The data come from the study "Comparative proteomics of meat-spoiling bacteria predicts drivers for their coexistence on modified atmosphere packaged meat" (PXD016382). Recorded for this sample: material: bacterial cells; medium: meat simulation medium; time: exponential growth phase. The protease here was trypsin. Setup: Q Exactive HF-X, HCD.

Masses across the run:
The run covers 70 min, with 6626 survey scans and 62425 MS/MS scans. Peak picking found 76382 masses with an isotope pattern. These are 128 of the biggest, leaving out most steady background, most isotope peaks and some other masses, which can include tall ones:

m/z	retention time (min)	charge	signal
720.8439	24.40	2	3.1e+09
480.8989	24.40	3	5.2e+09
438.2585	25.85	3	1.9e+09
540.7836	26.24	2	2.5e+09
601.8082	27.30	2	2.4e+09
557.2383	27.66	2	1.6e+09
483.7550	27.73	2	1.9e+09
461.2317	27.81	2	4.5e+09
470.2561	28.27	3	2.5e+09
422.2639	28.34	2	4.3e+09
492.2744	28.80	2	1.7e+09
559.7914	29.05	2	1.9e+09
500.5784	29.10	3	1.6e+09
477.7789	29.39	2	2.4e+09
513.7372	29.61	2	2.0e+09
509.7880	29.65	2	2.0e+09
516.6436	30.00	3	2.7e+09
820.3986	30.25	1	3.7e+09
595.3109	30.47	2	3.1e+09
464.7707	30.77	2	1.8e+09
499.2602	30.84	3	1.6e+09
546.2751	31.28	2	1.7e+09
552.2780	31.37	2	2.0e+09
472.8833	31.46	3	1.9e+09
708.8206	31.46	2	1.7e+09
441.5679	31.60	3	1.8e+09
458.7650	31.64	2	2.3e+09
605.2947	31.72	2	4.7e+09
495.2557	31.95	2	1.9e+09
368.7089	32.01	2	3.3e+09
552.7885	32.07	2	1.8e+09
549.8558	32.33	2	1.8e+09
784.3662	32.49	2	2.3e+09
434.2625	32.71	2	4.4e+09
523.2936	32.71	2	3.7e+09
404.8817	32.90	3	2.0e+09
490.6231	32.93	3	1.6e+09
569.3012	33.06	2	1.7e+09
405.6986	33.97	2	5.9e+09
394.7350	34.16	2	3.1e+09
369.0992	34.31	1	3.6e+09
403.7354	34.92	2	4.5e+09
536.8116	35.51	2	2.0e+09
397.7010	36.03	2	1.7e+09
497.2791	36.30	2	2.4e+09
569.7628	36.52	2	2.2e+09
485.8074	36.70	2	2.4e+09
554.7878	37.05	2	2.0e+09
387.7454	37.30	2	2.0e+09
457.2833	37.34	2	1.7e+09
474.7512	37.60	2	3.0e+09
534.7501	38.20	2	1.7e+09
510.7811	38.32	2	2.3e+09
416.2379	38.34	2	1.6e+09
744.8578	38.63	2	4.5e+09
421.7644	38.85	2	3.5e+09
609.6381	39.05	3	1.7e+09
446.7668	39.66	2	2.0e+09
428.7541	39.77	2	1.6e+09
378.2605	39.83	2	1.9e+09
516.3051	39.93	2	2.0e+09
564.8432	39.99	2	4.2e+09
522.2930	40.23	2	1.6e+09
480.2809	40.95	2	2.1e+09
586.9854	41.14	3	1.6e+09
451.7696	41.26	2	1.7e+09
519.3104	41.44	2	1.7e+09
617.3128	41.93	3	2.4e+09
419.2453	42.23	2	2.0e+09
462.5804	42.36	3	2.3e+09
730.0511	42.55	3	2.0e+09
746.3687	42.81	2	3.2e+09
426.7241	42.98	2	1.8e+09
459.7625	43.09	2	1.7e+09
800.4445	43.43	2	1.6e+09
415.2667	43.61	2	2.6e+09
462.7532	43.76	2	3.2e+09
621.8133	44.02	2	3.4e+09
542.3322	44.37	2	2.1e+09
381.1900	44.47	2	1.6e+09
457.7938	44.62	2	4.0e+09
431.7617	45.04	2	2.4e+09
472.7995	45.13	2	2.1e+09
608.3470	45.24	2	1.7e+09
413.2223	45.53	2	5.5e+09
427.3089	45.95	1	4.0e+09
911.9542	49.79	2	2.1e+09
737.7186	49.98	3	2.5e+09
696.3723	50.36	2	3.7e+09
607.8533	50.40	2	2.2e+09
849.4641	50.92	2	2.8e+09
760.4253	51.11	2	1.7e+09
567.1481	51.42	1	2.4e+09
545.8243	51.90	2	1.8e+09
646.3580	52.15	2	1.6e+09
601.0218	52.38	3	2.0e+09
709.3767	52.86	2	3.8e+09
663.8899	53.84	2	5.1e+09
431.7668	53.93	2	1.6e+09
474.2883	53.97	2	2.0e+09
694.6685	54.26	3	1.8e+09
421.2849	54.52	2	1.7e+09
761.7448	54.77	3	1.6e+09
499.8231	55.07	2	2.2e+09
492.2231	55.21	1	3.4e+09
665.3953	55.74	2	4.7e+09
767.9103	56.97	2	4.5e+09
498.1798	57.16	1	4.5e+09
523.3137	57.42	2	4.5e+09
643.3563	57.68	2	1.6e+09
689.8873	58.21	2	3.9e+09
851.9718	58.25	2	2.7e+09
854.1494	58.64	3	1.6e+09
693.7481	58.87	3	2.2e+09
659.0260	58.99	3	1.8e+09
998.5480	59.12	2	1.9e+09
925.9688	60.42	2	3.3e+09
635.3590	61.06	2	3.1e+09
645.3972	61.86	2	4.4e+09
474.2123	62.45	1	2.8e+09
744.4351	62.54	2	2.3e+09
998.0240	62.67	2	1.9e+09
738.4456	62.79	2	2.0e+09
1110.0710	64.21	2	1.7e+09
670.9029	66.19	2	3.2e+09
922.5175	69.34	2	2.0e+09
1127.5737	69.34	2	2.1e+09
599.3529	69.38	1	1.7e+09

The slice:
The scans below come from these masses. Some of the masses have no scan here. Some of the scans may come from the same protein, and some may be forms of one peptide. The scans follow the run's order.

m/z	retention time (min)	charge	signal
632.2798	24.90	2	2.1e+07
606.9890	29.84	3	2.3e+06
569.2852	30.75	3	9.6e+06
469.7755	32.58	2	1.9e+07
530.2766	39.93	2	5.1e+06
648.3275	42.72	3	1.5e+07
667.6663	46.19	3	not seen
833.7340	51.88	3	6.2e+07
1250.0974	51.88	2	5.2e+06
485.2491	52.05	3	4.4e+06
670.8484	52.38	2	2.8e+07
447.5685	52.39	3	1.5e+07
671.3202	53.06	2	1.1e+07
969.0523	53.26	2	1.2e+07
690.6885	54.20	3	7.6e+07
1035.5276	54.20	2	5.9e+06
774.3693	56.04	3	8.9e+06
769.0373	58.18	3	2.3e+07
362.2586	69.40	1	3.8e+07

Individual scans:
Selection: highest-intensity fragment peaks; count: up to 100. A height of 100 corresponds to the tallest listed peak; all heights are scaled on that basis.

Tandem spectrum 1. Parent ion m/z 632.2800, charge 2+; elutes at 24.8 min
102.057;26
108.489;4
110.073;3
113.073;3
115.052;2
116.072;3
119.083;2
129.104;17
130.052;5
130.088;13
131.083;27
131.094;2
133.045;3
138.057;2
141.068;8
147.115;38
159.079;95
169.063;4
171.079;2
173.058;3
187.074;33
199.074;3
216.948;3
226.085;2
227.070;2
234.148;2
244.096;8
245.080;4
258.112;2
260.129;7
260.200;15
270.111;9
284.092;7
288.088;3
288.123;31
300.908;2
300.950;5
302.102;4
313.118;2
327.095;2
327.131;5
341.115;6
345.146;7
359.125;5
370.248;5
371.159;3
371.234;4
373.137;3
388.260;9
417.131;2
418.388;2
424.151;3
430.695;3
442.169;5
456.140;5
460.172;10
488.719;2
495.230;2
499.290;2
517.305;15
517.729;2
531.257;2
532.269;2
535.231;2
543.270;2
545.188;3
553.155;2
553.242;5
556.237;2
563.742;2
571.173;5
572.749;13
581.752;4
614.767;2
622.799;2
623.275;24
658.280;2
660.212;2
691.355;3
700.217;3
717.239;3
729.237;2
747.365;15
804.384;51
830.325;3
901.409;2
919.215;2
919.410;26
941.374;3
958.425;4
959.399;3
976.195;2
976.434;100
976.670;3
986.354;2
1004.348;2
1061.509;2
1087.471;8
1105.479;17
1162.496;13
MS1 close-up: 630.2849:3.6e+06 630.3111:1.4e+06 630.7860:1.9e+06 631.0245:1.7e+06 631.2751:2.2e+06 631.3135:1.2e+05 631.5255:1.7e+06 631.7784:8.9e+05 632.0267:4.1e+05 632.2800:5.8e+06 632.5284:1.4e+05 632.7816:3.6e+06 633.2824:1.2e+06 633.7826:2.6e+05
Likeliest peptide: TGEGDGDDEQIK, 0.99
From: TerD family protein (RAK27_13135, A0AAW9K4D5)
Annotated peaks: 147.12 is y1 | 260.20 is y2 | 388.26 is y3 | 517.31 is y4 | 747.37 is y6 | 804.38 is y7 | 919.41 is y8 | 976.43 is y9 | 488.72 is y9++ | 1105.48 is y10 | 553.24 is y10++ | 1162.50 is y11 | 581.75 is y11++ | 159.08 is b2 | 288.12 is b3 | 345.15 is b4 | 460.17 is b5 | 1004.35 is b10 | 129.10 is y1-H2O | 130.09 is y1-NH3 | 370.25 is y3-H2O | 371.23 is y3-NH3 | 499.29 is y4-H2O | 901.41 is y8-H2O | 958.43 is y9-H2O | 959.40 is y9-NH3 | 1087.47 is y10-H2O | 572.75 is y11-H2O++ | 141.07 is b2-H2O | 270.11 is b3-H2O | 327.13 is b4-H2O | 729.24 is b8-H2O | 986.35 is b10-H2O | 131.08 is a2 | 260.13 is a3 | 623.28 is prec-H2O++ | 169.06 is int. GE-H2O | 173.06 is int. GD | 187.07 is int. GE | 226.09 is int. GEG-H2O | 227.07 is int. DE-H2O | 244.10 is int. GEG | 245.08 is int. DE | 258.11 is int. EQ | 284.09 is int. EGD-H2O | 288.09 is int. DGD | 302.10 is int. EGD | 359.13 is int. GEGD | 373.14 is int. DEQ | 417.13 is int. GDDE | 102.06 is imm E | 131.09 is y1-NH3 M+1

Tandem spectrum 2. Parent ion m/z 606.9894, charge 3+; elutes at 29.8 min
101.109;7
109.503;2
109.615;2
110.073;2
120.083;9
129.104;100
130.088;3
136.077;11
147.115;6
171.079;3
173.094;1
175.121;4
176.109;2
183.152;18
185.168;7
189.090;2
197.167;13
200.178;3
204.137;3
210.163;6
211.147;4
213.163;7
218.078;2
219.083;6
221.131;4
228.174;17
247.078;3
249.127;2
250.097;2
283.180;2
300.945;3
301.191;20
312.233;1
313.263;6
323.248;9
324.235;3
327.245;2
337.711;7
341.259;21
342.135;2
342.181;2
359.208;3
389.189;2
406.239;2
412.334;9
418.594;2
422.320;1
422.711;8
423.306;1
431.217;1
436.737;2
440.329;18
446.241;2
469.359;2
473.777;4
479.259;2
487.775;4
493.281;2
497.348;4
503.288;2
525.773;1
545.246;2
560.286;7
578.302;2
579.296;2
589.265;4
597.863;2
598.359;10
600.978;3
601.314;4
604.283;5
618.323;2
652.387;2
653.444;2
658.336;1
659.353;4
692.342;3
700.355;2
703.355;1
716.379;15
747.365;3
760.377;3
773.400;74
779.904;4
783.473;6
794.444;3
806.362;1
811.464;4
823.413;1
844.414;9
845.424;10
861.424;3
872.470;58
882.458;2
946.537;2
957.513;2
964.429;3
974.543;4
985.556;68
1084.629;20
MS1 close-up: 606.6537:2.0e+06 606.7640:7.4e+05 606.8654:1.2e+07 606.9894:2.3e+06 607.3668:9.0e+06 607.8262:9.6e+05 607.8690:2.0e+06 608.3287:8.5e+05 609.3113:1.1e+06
Likeliest peptide: KMIRPANYPEDTTPGK isolated at M+1, 0.90
From: TIGR00282 family metallophosphoesterase (RAK27_06455, A0AAW9JUN1)
Annotated peaks: 147.12 is y1 | 204.14 is y2 | 301.19 is y3 | 503.29 is y5 | 618.32 is y6 | 747.37 is y7 | 844.41 is y8 | 422.71 is y8++ | 779.90 is y14++ | 845.42 is y15++ | 811.46 is b7 | 406.24 is b7++ | 974.54 is b8 | 487.78 is b8++ | 658.34 is b11++ | 129.10 is y1-H2O | 130.09 is y1-NH3 | 283.18 is y3-H2O | 794.44 is b7-NH3 | 957.51 is b8-NH3 | 479.26 is b8-NH3++ | 700.36 is b12-NH3++ | 101.11 is a1 | 783.47 is a7 | 946.54 is a8 | 600.98 is prec-NH3+++ | 136.08 is imm Y | 601.31 is prec-NH3+++ M+1

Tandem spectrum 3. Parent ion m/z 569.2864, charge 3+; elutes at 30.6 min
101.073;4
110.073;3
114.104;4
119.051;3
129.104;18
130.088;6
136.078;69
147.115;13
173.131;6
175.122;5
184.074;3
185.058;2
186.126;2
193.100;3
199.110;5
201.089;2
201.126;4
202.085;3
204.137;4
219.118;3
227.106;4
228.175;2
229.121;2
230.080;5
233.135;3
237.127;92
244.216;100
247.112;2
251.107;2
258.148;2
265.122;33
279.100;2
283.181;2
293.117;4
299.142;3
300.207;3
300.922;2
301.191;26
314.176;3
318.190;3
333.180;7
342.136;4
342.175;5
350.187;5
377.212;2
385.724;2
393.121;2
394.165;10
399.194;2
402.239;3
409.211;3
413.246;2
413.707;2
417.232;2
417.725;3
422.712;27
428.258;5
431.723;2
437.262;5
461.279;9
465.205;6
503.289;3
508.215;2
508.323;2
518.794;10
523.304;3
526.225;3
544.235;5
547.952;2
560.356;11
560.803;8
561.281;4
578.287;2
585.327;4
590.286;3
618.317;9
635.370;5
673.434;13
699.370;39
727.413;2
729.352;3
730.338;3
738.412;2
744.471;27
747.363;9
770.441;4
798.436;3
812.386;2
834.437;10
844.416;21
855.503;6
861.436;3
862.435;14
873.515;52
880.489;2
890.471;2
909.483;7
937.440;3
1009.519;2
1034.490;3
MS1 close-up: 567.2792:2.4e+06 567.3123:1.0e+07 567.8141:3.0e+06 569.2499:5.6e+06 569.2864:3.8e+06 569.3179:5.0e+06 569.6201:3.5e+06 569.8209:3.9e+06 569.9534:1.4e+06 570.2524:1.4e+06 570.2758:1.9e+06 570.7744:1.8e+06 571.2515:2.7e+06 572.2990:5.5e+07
Likeliest peptide: M(ox)IRPANYPEDTTPGK, 0.99
From: TIGR00282 family metallophosphoesterase (RAK27_06455, A0AAW9JUN1)
Annotated peaks: 147.12 is y1 | 204.14 is y2 | 301.19 is y3 | 402.24 is y4 | 503.29 is y5 | 618.32 is y6 | 747.36 is y7 | 844.42 is y8 | 422.71 is y8++ | 417.23 is b3 | 585.33 is b5 | 699.37 is b6 | 350.19 is b6++ | 862.44 is b7 | 431.72 is b7++ | 129.10 is y1-H2O | 130.09 is y1-NH3 | 186.13 is y2-H2O | 283.18 is y3-H2O | 729.35 is y7-H2O | 730.34 is y7-NH3 | 413.71 is y8-H2O++ | 635.37 is b6-CH4SO | 798.44 is b7-CH4SO | 233.14 is a2 | 834.44 is a7 | 547.95 is prec-CH4SO+++ | 342.14 is int. PED | 544.24 is int. PEDTT | 136.08 is imm Y
Probable second peptide in the scan: TYEAIVKGEK (2+), giving 265.12 is b2 | 333.18 is y3 | 394.17 is b3 | 461.28 is y4 | 465.21 is b4 | 578.29 is b5 | 673.43 is y6 | 744.47 is y7 | 873.52 is y8

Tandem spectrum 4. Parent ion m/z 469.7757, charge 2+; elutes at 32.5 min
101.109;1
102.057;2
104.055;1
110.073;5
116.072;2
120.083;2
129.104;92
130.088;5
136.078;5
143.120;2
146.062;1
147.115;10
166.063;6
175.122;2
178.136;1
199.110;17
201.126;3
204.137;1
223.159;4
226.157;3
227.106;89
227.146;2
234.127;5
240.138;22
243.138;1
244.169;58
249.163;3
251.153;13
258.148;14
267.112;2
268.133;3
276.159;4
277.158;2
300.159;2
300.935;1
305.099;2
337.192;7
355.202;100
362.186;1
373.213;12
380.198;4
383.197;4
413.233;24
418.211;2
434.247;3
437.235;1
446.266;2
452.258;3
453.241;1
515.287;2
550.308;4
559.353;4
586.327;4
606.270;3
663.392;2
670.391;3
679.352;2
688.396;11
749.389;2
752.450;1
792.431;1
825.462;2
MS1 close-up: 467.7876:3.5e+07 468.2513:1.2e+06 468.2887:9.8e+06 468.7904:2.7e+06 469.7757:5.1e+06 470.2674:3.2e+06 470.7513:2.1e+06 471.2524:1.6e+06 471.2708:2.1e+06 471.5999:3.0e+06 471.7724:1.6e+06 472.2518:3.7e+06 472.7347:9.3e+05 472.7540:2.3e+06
Likeliest peptide: HLEAVEIK, 0.85
From: ABC transporter permease (RAK27_03815, A0AAW9JMY5)
Annotated peaks: 147.12 is y1 | 559.35 is y5 | 688.40 is y6 | 251.15 is b2 | 380.20 is b3 | 550.31 is b5 | 679.35 is b6 | 792.43 is b7 | 129.10 is y1-H2O | 130.09 is y1-NH3 | 670.39 is y6-H2O | 362.19 is b3-H2O | 223.16 is a2 | 101.11 is imm K | 102.06 is imm E | 110.07 is imm H

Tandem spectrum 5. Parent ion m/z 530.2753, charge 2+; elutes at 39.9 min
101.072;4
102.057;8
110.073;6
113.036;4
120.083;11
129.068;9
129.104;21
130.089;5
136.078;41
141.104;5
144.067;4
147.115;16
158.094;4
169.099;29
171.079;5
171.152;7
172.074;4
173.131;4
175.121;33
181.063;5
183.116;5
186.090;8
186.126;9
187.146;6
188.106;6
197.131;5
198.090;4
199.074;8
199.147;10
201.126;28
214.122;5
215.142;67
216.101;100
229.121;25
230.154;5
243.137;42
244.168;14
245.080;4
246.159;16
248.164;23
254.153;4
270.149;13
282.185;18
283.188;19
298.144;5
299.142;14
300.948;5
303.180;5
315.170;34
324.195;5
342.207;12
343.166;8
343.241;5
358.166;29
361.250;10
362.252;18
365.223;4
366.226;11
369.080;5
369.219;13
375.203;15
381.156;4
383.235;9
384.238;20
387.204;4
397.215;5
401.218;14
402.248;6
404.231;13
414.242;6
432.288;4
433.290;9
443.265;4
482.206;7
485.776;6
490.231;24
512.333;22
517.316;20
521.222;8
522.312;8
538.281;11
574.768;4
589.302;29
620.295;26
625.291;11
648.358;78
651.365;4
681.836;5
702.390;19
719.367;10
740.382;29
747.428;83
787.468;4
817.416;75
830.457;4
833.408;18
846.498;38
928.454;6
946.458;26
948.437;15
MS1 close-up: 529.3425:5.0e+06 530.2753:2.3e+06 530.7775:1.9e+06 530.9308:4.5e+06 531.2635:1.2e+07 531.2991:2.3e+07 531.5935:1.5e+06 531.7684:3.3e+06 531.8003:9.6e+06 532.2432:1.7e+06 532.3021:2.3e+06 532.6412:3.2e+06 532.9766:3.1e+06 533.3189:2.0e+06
Likeliest peptide: IEDLVDEAR, 0.99
From: TIGR00282 family metallophosphoesterase (RAK27_06455, A0AAW9JUN1)
Annotated peaks: 175.12 is y1 | 246.16 is y2 | 375.20 is y3 | 490.23 is y4 | 589.30 is y5 | 702.39 is y6 | 817.42 is y7 | 946.46 is y8 | 243.14 is b2 | 358.17 is b3 | 158.09 is y1-NH3 | 928.45 is y8-H2O | 215.14 is a2 | 102.06 is imm E

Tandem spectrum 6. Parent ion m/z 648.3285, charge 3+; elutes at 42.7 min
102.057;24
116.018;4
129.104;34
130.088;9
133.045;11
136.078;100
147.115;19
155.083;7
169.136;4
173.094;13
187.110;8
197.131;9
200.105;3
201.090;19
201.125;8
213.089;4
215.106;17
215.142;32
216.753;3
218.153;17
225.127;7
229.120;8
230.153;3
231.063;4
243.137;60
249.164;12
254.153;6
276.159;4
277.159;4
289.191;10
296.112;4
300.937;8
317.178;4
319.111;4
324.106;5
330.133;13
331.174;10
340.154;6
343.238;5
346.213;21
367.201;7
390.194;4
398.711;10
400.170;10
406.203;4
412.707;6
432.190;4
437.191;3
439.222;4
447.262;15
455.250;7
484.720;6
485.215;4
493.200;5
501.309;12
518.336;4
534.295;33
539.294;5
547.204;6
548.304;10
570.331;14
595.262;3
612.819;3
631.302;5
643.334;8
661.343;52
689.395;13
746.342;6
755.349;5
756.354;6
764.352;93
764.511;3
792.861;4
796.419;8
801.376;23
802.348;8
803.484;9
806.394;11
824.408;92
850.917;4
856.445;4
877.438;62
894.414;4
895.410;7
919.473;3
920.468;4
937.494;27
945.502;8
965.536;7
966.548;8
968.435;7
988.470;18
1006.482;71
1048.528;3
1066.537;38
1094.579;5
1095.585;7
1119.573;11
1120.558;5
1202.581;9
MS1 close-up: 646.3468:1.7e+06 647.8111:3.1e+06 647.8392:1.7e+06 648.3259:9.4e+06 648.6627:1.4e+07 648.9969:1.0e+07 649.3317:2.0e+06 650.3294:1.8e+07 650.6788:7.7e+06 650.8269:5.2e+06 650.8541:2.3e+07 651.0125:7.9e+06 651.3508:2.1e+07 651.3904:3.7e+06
Likeliest peptide: KTLSAC(cam)YIELDDSTGAAK, 0.99
From: TIGR00282 family metallophosphoesterase (RAK27_06455, A0AAW9JUN1)
Annotated peaks: 147.12 is y1 | 218.15 is y2 | 289.19 is y3 | 346.21 is y4 | 447.26 is y5 | 534.30 is y6 | 764.35 is y8 | 877.44 is y9 | 439.22 is y9++ | 1006.48 is y10 | 1119.57 is y11 | 230.15 is b2 | 343.24 is b3 | 501.31 is b5 | 661.34 is b6 | 331.17 is b6++ | 824.41 is b7 | 412.71 is b7++ | 937.49 is b8 | 1066.54 is b9 | 129.10 is y1-H2O | 130.09 is y1-NH3 | 201.13 is y2-NH3 | 746.34 is y8-H2O | 988.47 is y10-H2O | 643.33 is b6-H2O | 806.39 is b7-H2O | 920.47 is b8-NH3 | 1048.53 is b9-H2O | 197.13 is int. TL-H2O | 200.11 is int. GAA | 215.14 is int. TL | 225.13 is int. IE-H2O | 229.12 is int. LD | 231.06 is int. DD | 243.14 is int. IE | 249.16 is int. YI-CO | 277.16 is int. YI | 296.11 is int. C(cam)Y-CO | 319.11 is int. SAC(cam) | 324.11 is int. C(cam)Y | 406.20 is int. YIE | 437.19 is int. C(cam)YI | 102.06 is imm E | 133.05 is imm C(cam) | 136.08 is imm Y

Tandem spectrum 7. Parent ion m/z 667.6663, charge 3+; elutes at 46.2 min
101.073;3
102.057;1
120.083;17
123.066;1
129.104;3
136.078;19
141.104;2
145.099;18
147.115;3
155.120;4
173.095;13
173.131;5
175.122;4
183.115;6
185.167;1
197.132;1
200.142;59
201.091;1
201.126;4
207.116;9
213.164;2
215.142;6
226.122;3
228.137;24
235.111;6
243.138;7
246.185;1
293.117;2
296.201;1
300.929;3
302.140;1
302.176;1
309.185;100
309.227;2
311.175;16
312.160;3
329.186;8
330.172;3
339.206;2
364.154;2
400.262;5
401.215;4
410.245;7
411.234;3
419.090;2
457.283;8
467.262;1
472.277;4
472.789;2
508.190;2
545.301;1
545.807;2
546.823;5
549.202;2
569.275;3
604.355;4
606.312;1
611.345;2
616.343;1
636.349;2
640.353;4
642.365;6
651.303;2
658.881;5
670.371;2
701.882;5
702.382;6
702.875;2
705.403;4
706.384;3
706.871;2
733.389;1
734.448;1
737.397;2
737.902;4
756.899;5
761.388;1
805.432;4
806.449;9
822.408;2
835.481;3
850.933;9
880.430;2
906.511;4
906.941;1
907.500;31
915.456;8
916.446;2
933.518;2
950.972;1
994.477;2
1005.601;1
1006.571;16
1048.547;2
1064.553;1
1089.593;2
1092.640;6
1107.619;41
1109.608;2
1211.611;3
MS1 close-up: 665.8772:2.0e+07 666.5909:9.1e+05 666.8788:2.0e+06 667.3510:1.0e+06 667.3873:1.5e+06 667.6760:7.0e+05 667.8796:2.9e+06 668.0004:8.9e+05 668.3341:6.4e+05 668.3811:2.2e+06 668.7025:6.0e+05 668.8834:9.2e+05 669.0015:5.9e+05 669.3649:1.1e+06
Likeliest peptide: no confident match

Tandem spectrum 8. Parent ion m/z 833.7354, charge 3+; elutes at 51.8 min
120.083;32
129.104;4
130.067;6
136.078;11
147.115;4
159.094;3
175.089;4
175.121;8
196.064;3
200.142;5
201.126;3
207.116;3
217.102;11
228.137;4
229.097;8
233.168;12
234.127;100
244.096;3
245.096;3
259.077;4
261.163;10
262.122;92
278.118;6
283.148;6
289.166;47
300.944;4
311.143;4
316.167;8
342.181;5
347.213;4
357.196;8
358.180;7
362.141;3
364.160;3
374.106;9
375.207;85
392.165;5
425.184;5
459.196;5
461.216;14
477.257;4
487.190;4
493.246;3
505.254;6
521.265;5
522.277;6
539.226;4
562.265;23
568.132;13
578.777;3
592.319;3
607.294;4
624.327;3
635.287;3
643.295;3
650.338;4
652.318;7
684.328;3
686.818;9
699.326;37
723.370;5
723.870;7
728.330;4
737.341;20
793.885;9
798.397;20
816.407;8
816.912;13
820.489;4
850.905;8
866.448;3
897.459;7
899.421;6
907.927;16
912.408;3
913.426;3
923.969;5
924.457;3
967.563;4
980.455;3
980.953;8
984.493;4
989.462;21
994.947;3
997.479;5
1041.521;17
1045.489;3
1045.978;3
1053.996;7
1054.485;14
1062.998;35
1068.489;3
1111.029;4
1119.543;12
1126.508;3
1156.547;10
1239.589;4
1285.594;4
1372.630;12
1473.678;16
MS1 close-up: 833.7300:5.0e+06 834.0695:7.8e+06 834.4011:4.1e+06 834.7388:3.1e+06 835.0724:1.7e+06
Likeliest peptide: NFIFYNNLTSEDGSVVHTGDNR, 0.99
From: TerD family protein (RAK27_13135, A0AAW9K4D5)
Annotated peaks: 175.12 is y1 | 289.17 is y2 | 461.22 is y4 | 562.27 is y5 | 699.33 is y6 | 798.40 is y7 | 897.46 is y8 | 984.49 is y9 | 1041.52 is y10 | 521.27 is y10++ | 1156.55 is y11 | 578.78 is y11++ | 1285.59 is y12 | 643.30 is y12++ | 1372.63 is y13 | 686.82 is y13++ | 1473.68 is y14 | 737.34 is y14++ | 793.89 is y15++ | 850.91 is y16++ | 907.93 is y17++ | 989.46 is y18++ | 1063.00 is y19++ | 1119.54 is y20++ | 262.12 is b2 | 375.21 is b3 | 522.28 is b4 | 913.43 is b7 | 728.33 is y14-H2O++ | 899.42 is y17-NH3++ | 980.46 is y18-H2O++ | 980.95 is y18-NH3++ | 1054.00 is y19-H2O++ | 1054.49 is y19-NH3++ | 1111.03 is y20-NH3++ | 245.10 is b2-NH3 | 357.20 is b3-H2O | 358.18 is b3-NH3 | 505.25 is b4-NH3 | 234.13 is a2 | 347.21 is a3 | 200.14 is int. NL-CO | 228.14 is int. NL | 229.10 is int. NN | 233.17 is int. FI-CO | 261.16 is int. FI | 278.12 is int. YN | 283.15 is int. FY-CO | 311.14 is int. FY | 342.18 is int. NNL | 425.18 is int. FYN | 120.08 is imm F | 136.08 is imm Y

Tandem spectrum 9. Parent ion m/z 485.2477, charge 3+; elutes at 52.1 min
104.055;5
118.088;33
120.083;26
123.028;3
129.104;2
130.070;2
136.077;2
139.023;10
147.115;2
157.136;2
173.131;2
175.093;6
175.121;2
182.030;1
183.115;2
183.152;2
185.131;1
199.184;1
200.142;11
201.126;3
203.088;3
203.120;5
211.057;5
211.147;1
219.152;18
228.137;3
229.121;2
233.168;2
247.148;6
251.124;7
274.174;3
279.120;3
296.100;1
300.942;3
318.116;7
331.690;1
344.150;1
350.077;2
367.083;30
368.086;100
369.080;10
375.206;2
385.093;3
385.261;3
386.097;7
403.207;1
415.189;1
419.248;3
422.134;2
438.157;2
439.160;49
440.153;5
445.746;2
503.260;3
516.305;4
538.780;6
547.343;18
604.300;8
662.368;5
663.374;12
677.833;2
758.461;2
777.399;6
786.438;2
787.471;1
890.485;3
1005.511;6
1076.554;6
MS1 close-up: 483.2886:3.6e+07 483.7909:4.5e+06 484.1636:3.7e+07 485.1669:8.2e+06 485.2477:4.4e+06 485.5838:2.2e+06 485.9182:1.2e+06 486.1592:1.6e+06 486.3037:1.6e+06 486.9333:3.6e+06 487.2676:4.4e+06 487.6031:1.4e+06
Likeliest peptide: VFMADLDDPFRK, 0.99
From: TIGR00282 family metallophosphoesterase (RAK27_06455, A0AAW9JUN1)
Annotated peaks: 147.12 is y1 | 547.34 is y4 | 274.17 is y4++ | 662.37 is y5 | 331.69 is y5++ | 777.40 is y6 | 890.49 is y7 | 445.75 is y7++ | 1005.51 is y8 | 503.26 is y8++ | 1076.55 is y9 | 538.78 is y9++ | 604.30 is y10++ | 677.83 is y11++ | 247.15 is b2 | 129.10 is y1-H2O | 219.15 is a2 | 318.12 is int. MAD | 344.15 is int. DLD | 415.19 is int. ADLD | 104.06 is imm M | 120.08 is imm F

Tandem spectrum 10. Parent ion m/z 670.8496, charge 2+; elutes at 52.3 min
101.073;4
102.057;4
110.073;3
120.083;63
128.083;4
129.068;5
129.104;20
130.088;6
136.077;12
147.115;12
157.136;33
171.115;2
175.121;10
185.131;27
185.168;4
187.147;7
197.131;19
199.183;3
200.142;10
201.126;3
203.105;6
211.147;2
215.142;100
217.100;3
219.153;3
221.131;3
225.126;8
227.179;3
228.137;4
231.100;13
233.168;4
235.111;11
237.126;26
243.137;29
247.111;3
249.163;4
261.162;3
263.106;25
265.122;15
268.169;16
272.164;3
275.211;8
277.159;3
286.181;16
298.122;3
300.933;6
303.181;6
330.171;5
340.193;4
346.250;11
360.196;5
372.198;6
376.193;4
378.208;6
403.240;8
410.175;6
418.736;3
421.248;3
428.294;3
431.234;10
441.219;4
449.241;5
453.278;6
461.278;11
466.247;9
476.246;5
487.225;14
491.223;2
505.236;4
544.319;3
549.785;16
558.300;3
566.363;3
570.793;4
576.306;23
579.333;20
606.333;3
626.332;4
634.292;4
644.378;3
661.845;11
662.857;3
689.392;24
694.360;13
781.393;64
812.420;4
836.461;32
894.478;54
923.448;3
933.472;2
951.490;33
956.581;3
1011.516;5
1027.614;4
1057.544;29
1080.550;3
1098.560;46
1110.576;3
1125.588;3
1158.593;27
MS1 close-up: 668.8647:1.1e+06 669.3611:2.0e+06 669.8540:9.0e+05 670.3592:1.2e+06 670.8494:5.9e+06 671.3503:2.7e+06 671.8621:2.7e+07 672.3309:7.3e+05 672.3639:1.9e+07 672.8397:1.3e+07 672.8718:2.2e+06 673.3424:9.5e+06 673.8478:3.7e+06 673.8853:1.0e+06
Likeliest peptide: EIFDFIDDAKK, 0.99
From: TIGR00282 family metallophosphoesterase (RAK27_06455, A0AAW9JUN1)
Annotated peaks: 147.12 is y1 | 275.21 is y2 | 346.25 is y3 | 461.28 is y4 | 576.31 is y5 | 689.39 is y6 | 836.46 is y7 | 418.74 is y7++ | 951.49 is y8 | 476.25 is y8++ | 1098.56 is y9 | 549.79 is y9++ | 606.33 is y10++ | 243.14 is b2 | 505.24 is b4 | 129.10 is y1-H2O | 130.09 is y1-NH3 | 558.30 is y5-H2O | 933.47 is y8-H2O | 1080.55 is y9-H2O | 225.13 is b2-H2O | 372.20 is b3-H2O | 487.23 is b4-H2O | 634.29 is b5-H2O | 102.06 is a1 | 215.14 is a2 | 661.85 is prec-H2O++ | 200.14 is int. AK | 233.17 is int. IF-CO | 235.11 is int. FD-CO | 261.16 is int. IF | 263.11 is int. FD | 376.19 is int. IFD | 410.18 is int. FDF | 491.22 is int. DFID | 120.08 is imm F

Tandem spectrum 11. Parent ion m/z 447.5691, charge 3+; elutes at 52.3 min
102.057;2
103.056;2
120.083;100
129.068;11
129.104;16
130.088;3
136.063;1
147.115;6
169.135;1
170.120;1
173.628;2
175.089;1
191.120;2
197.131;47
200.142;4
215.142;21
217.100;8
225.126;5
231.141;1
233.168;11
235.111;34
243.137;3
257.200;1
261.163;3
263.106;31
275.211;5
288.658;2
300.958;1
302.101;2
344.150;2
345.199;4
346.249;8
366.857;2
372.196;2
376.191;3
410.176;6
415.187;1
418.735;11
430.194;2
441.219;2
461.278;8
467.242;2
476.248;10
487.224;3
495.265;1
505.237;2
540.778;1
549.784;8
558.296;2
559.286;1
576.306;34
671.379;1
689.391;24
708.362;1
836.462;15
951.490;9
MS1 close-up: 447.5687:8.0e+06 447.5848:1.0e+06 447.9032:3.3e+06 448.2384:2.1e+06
The same neutral mass as scan 10, at another charge and at about the same time. Recurring here: scan 10's y4, y5, y6, y7, y7++, y8, y8++ and y9++.
Likeliest peptide: EIFDFIDDAKK, 0.99
From: TIGR00282 family metallophosphoesterase (RAK27_06455, A0AAW9JUN1)
Annotated peaks: 147.12 is y1 | 275.21 is y2 | 346.25 is y3 | 173.63 is y3++ | 461.28 is y4 | 231.14 is y4++ | 576.31 is y5 | 288.66 is y5++ | 689.39 is y6 | 345.20 is y6++ | 836.46 is y7 | 418.74 is y7++ | 951.49 is y8 | 476.25 is y8++ | 549.78 is y9++ | 366.86 is y9+++ | 243.14 is b2 | 505.24 is b4 | 129.10 is y1-H2O | 130.09 is y1-NH3 | 257.20 is y2-H2O | 558.30 is y5-H2O | 671.38 is y6-H2O | 467.24 is y8-H2O++ | 540.78 is y9-H2O++ | 225.13 is b2-H2O | 372.20 is b3-H2O | 487.22 is b4-H2O | 102.06 is a1 | 215.14 is a2 | 200.14 is int. AK | 233.17 is int. IF-CO | 235.11 is int. FD-CO | 261.16 is int. IF | 263.11 is int. FD | 302.10 is int. DDA | 344.15 is int. IDD | 376.19 is int. IFD | 410.18 is int. FDF | 415.19 is int. IDDA | 120.08 is imm F

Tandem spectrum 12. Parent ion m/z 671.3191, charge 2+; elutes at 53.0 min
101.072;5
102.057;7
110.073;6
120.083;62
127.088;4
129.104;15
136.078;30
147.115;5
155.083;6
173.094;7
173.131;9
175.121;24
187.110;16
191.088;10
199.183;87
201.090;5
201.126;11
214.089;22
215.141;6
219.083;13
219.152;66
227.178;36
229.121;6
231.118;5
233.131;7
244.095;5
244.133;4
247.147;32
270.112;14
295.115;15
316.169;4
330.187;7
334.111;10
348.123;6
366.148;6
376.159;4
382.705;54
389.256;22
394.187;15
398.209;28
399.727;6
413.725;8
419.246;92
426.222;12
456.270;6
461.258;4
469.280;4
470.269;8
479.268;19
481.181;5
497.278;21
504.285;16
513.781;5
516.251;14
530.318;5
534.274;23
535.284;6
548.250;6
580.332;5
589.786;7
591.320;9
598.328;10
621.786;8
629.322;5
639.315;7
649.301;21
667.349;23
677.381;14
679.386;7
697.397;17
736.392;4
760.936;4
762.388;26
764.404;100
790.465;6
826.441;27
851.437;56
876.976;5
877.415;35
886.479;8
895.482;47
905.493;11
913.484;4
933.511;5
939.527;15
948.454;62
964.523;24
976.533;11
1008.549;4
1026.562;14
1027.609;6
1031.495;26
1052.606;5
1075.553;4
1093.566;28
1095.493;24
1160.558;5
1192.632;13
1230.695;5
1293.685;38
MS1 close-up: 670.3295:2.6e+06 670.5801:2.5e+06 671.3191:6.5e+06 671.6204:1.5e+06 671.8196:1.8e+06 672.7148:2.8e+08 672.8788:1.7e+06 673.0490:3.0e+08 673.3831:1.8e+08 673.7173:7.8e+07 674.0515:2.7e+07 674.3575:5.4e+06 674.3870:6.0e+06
Against scan 9, the neutral mass is about 112.10 Da lighter. The peaks in common include scan 9's b2. Shifted by that mass, divided by the ion's charge: scan 9's y10++ to 548.25 (y9++ here), y11++ to 621.79 (y10++ here).
Likeliest peptide: VFM(ox)ADLDDPFR, 0.99
From: TIGR00282 family metallophosphoesterase (RAK27_06455, A0AAW9JUN1)
Annotated peaks: 175.12 is y1 | 419.25 is y3 | 534.27 is y4 | 649.30 is y5 | 762.39 is y6 | 877.42 is y7 | 948.45 is y8 | 1095.49 is y9 | 548.25 is y9++ | 621.79 is y10++ | 247.15 is b2 | 394.19 is b3 | 1031.50 is y9-CH4SO | 516.25 is y9-CH4SO++ | 589.79 is y10-CH4SO++ | 330.19 is b3-CH4SO | 219.15 is a2 | 334.11 is int. M(ox)AD | 481.18 is int. FM(ox)AD | 120.08 is imm F

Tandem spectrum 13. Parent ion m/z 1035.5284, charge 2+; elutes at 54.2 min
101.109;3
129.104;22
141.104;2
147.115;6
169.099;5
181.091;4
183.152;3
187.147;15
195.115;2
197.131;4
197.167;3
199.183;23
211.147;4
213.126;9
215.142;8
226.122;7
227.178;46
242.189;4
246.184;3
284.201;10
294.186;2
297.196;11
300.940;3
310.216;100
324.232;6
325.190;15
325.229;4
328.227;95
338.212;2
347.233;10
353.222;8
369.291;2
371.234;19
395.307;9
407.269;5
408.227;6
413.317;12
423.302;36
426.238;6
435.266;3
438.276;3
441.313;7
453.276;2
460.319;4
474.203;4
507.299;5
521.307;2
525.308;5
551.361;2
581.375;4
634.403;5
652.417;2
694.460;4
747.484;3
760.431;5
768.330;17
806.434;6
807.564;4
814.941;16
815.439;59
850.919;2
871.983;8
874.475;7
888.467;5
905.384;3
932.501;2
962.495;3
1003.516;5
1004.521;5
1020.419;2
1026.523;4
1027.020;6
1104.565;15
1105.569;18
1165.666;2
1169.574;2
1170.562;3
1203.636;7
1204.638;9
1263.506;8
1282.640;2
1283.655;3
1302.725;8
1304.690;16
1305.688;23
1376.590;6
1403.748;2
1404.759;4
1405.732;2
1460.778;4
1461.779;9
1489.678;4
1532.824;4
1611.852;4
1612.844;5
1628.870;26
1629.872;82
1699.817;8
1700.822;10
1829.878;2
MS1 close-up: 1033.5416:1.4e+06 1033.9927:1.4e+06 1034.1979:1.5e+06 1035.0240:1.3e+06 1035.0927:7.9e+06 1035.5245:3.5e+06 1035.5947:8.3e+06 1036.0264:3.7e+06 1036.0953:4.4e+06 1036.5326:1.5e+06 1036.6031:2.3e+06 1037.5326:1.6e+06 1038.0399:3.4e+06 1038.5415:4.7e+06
Likeliest peptide: KIEPILINEDHPFGGDFE, 0.90
From: TIGR00282 family metallophosphoesterase (RAK27_06455, A0AAW9JUN1)
Annotated peaks: 768.33 is y7 | 905.38 is y8 | 1020.42 is y9 | 1263.51 is y11 | 1376.59 is y12 | 1489.68 is y13 | 1699.82 is y15 | 242.19 is b2 | 371.23 is b3 | 581.38 is b5 | 694.46 is b6 | 1165.67 is b10 | 1302.73 is b11 | 888.47 is b16++ | 353.22 is b3-H2O | 101.11 is a1 | 1026.52 is prec-H2O++ | 1027.02 is prec-NH3++ | 1700.82 is y15 M+1

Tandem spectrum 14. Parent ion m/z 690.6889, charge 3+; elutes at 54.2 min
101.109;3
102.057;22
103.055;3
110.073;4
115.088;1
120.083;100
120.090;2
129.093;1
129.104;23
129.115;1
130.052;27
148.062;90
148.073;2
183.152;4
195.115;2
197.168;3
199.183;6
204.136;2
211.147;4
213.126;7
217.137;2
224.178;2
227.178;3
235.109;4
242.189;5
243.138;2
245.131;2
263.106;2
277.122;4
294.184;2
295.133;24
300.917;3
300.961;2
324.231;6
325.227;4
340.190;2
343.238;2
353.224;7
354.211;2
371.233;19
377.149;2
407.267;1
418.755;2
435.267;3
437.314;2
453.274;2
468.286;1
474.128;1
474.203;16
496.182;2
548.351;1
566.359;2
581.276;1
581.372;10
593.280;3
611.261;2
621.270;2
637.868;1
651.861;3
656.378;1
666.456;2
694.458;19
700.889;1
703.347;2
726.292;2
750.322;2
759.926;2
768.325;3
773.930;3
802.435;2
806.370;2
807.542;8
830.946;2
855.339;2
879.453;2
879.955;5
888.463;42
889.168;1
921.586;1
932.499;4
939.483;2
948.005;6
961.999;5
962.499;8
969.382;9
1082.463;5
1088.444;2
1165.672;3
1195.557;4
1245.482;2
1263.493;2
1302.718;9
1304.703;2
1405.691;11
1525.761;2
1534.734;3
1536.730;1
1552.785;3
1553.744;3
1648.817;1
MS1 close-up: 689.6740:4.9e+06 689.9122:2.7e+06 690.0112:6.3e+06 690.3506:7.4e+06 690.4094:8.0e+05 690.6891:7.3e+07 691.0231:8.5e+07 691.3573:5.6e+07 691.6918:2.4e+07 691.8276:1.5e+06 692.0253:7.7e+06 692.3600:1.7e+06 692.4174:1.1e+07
The same neutral mass as scan 13, in a different charge state and at about the same time. The peaks in common include that scan's b3, b5, b6, b10, b11, b16++, y7 and y11.
Likeliest peptide: KIEPILINEDHPFGGDFE, 0.99
From: TIGR00282 family metallophosphoesterase (RAK27_06455, A0AAW9JUN1)
Annotated peaks: 148.06 is y1 | 295.13 is y2 | 768.33 is y7 | 1263.49 is y11 | 242.19 is b2 | 371.23 is b3 | 468.29 is b4 | 581.37 is b5 | 694.46 is b6 | 807.54 is b7 | 921.59 is b8 | 1165.67 is b10 | 1302.72 is b11 | 651.86 is b11++ | 773.93 is b13++ | 802.44 is b14++ | 830.95 is b15++ | 888.46 is b16++ | 962.00 is b17++ | 130.05 is y1-H2O | 277.12 is y2-H2O | 750.32 is y7-H2O | 1245.48 is y11-H2O | 224.18 is b2-H2O | 353.22 is b3-H2O | 354.21 is b3-NH3 | 879.45 is b16-H2O++ | 879.96 is b16-NH3++ | 101.11 is a1 | 343.24 is a3 | 183.15 is int. PI-CO | 199.18 is int. IL-CO | 211.15 is int. PI | 217.14 is int. PF-CO | 227.18 is int. IL | 235.11 is int. DF-CO | 243.14 is int. IE | 245.13 is int. PF | 263.11 is int. DF | 324.23 is int. PIL | 340.19 is int. IEP | 377.15 is int. FGGD | 437.31 is int. PILI | 453.27 is int. IEPI | 474.20 is int. PFGGD | 496.18 is int. NEDH | 621.27 is int. PFGGDF | 102.06 is imm E | 110.07 is imm H | 120.08 is imm F | 962.50 is b17++ M+1

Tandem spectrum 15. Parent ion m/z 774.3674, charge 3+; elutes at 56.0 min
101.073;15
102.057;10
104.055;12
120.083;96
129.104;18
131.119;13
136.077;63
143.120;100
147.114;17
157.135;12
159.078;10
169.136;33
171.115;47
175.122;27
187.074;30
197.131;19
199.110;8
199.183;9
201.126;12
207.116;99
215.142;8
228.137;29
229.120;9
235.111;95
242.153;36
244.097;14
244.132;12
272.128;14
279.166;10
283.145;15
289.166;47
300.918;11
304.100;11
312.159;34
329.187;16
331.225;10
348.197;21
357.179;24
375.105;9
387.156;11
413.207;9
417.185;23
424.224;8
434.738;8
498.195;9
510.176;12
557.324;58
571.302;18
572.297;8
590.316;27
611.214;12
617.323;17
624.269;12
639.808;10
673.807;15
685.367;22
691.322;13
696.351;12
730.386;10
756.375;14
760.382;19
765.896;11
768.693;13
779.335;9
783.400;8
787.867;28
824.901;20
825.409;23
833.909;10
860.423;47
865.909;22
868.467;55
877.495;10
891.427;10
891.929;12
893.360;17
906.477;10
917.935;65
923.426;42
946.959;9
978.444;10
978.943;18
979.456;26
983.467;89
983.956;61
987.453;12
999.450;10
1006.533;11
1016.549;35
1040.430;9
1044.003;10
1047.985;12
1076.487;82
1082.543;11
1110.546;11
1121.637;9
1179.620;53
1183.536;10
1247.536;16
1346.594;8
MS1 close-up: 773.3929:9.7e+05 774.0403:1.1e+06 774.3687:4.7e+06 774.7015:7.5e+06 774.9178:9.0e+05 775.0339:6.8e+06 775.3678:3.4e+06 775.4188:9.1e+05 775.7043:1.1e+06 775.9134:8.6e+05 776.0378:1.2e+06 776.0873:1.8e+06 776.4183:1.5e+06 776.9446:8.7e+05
Likeliest peptide: SFLQDGVDIVTM(ox)GNHTWDNR, 0.99
From: TIGR00282 family metallophosphoesterase (RAK27_06455, A0AAW9JUN1)
Annotated peaks: 175.12 is y1 | 289.17 is y2 | 691.32 is y5 | 999.45 is y8 | 1247.54 is y10 | 624.27 is y10++ | 1346.59 is y11 | 673.81 is y11++ | 787.87 is y13++ | 865.91 is y15++ | 923.43 is y16++ | 987.45 is y17++ | 1044.00 is y18++ | 235.11 is b2 | 348.20 is b3 | 1183.54 is y10-CH4SO | 833.91 is y15-CH4SO++ | 891.43 is y16-CH4SO++ | 978.44 is y17-H2O++ | 978.94 is y17-NH3++ | 207.12 is a2 | 768.69 is prec-NH3+++ | 272.13 is int. DGV | 357.18 is int. LQD | 387.16 is int. DGVD | 101.07 is imm Q | 104.06 is imm M | 120.08 is imm F | 891.93 is y16-CH4SO++ M+1

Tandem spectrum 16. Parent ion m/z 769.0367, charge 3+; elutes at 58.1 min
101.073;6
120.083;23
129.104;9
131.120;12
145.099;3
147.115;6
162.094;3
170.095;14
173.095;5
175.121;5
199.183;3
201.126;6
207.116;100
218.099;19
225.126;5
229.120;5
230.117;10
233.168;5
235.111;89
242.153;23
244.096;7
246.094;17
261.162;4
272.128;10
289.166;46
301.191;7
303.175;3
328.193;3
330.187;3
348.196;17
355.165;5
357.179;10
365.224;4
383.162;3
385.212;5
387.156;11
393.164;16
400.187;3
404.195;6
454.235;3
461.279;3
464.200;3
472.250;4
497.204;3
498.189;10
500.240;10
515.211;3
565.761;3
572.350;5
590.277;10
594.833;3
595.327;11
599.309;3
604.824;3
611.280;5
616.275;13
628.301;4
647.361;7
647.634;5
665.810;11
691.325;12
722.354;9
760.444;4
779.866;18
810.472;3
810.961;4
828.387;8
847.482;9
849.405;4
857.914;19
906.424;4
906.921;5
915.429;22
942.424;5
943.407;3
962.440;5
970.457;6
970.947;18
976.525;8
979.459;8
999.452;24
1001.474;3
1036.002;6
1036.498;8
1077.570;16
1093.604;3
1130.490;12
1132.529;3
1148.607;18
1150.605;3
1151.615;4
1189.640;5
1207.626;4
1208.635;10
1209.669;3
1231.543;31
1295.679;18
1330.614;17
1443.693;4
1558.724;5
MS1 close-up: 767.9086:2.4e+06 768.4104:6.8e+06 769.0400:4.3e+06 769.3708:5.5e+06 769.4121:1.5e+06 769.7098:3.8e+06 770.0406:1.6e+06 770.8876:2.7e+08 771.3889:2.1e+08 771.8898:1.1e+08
Compared with scan 15, this peptide measures about 15.99 Da lighter. The peaks in common include that scan's b2, b3, y1, y2, y5 and y8. Moved by the same mass, divided by the ion's charge: that scan's y10 to 1231.54, y10++ to 616.28, y11 to 1330.61, y11++ to 665.81, y13++ to 779.87.
Likeliest peptide: SFLQDGVDIVTMGNHTWDNR, 0.99
From: TIGR00282 family metallophosphoesterase (RAK27_06455, A0AAW9JUN1)
Annotated peaks: 175.12 is y1 | 289.17 is y2 | 404.20 is y3 | 590.28 is y4 | 691.33 is y5 | 828.39 is y6 | 942.42 is y7 | 999.45 is y8 | 1130.49 is y9 | 1231.54 is y10 | 616.28 is y10++ | 1330.61 is y11 | 665.81 is y11++ | 1443.69 is y12 | 722.35 is y12++ | 1558.72 is y13 | 779.87 is y13++ | 857.91 is y15++ | 915.43 is y16++ | 979.46 is y17++ | 1036.00 is y18++ | 235.11 is b2 | 348.20 is b3 | 906.42 is y16-H2O++ | 906.92 is y16-NH3++ | 970.46 is y17-H2O++ | 970.95 is y17-NH3++ | 330.19 is b3-H2O | 849.41 is b16-H2O++ | 207.12 is a2 | 201.13 is int. VT | 229.12 is int. DI | 233.17 is int. FL-CO | 242.15 is int. LQ | 244.10 is int. QD | 261.16 is int. FL | 272.13 is int. DGV | 328.19 is int. VDI | 357.18 is int. LQD | 385.21 is int. GVDI | 387.16 is int. DGVD | 400.19 is int. QDGV | 101.07 is imm Q | 120.08 is imm F | 1036.50 is y18++ M+1

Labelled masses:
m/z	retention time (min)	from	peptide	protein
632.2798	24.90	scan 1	TGEGDGDDEQIK	TerD family protein (A0AAW9K4D5)
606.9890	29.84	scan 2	KMIRPANYPEDTTPGK isolated at M+1	TIGR00282 family metallophosphoesterase (A0AAW9JUN1)
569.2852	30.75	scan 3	M(ox)IRPANYPEDTTPGK	TIGR00282 family metallophosphoesterase (A0AAW9JUN1)
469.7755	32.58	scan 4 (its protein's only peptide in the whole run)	HLEAVEIK	ABC transporter permease (A0AAW9JMY5) (rests on one peptide)
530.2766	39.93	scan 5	IEDLVDEAR	TIGR00282 family metallophosphoesterase (A0AAW9JUN1)
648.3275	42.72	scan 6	KTLSAC(cam)YIELDDSTGAAK	TIGR00282 family metallophosphoesterase (A0AAW9JUN1)
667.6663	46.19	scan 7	unknown	-
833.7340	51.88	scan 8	NFIFYNNLTSEDGSVVHTGDNR	TerD family protein (A0AAW9K4D5)
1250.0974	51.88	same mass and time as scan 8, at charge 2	NFIFYNNLTSEDGSVVHTGDNR	TerD family protein (A0AAW9K4D5)
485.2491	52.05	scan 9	VFMADLDDPFRK	TIGR00282 family metallophosphoesterase (A0AAW9JUN1)
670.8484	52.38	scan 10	EIFDFIDDAKK	TIGR00282 family metallophosphoesterase (A0AAW9JUN1)
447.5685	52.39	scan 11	EIFDFIDDAKK	TIGR00282 family metallophosphoesterase (A0AAW9JUN1)
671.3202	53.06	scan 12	VFM(ox)ADLDDPFR	TIGR00282 family metallophosphoesterase (A0AAW9JUN1)
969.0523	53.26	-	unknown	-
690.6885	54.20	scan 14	KIEPILINEDHPFGGDFE	TIGR00282 family metallophosphoesterase (A0AAW9JUN1)
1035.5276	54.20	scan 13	KIEPILINEDHPFGGDFE	TIGR00282 family metallophosphoesterase (A0AAW9JUN1)
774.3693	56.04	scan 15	SFLQDGVDIVTM(ox)GNHTWDNR	TIGR00282 family metallophosphoesterase (A0AAW9JUN1)
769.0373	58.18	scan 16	SFLQDGVDIVTMGNHTWDNR	TIGR00282 family metallophosphoesterase (A0AAW9JUN1)
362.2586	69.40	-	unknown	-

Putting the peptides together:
- Scans 1 and 8: 2 peptides of TerD family protein (RAK27_13135, A0AAW9K4D5). These scans cover residues 60-93 of its 193 residues.
- Scans 2, 3, 5, 6, 9, 10, 11, 12, 13, 14, 15 and 16: 9 peptides of TIGR00282 family metallophosphoesterase (RAK27_06455, A0AAW9JUN1). These scans cover residues 54-99, 120-140 and 234-269 of its 269 residues.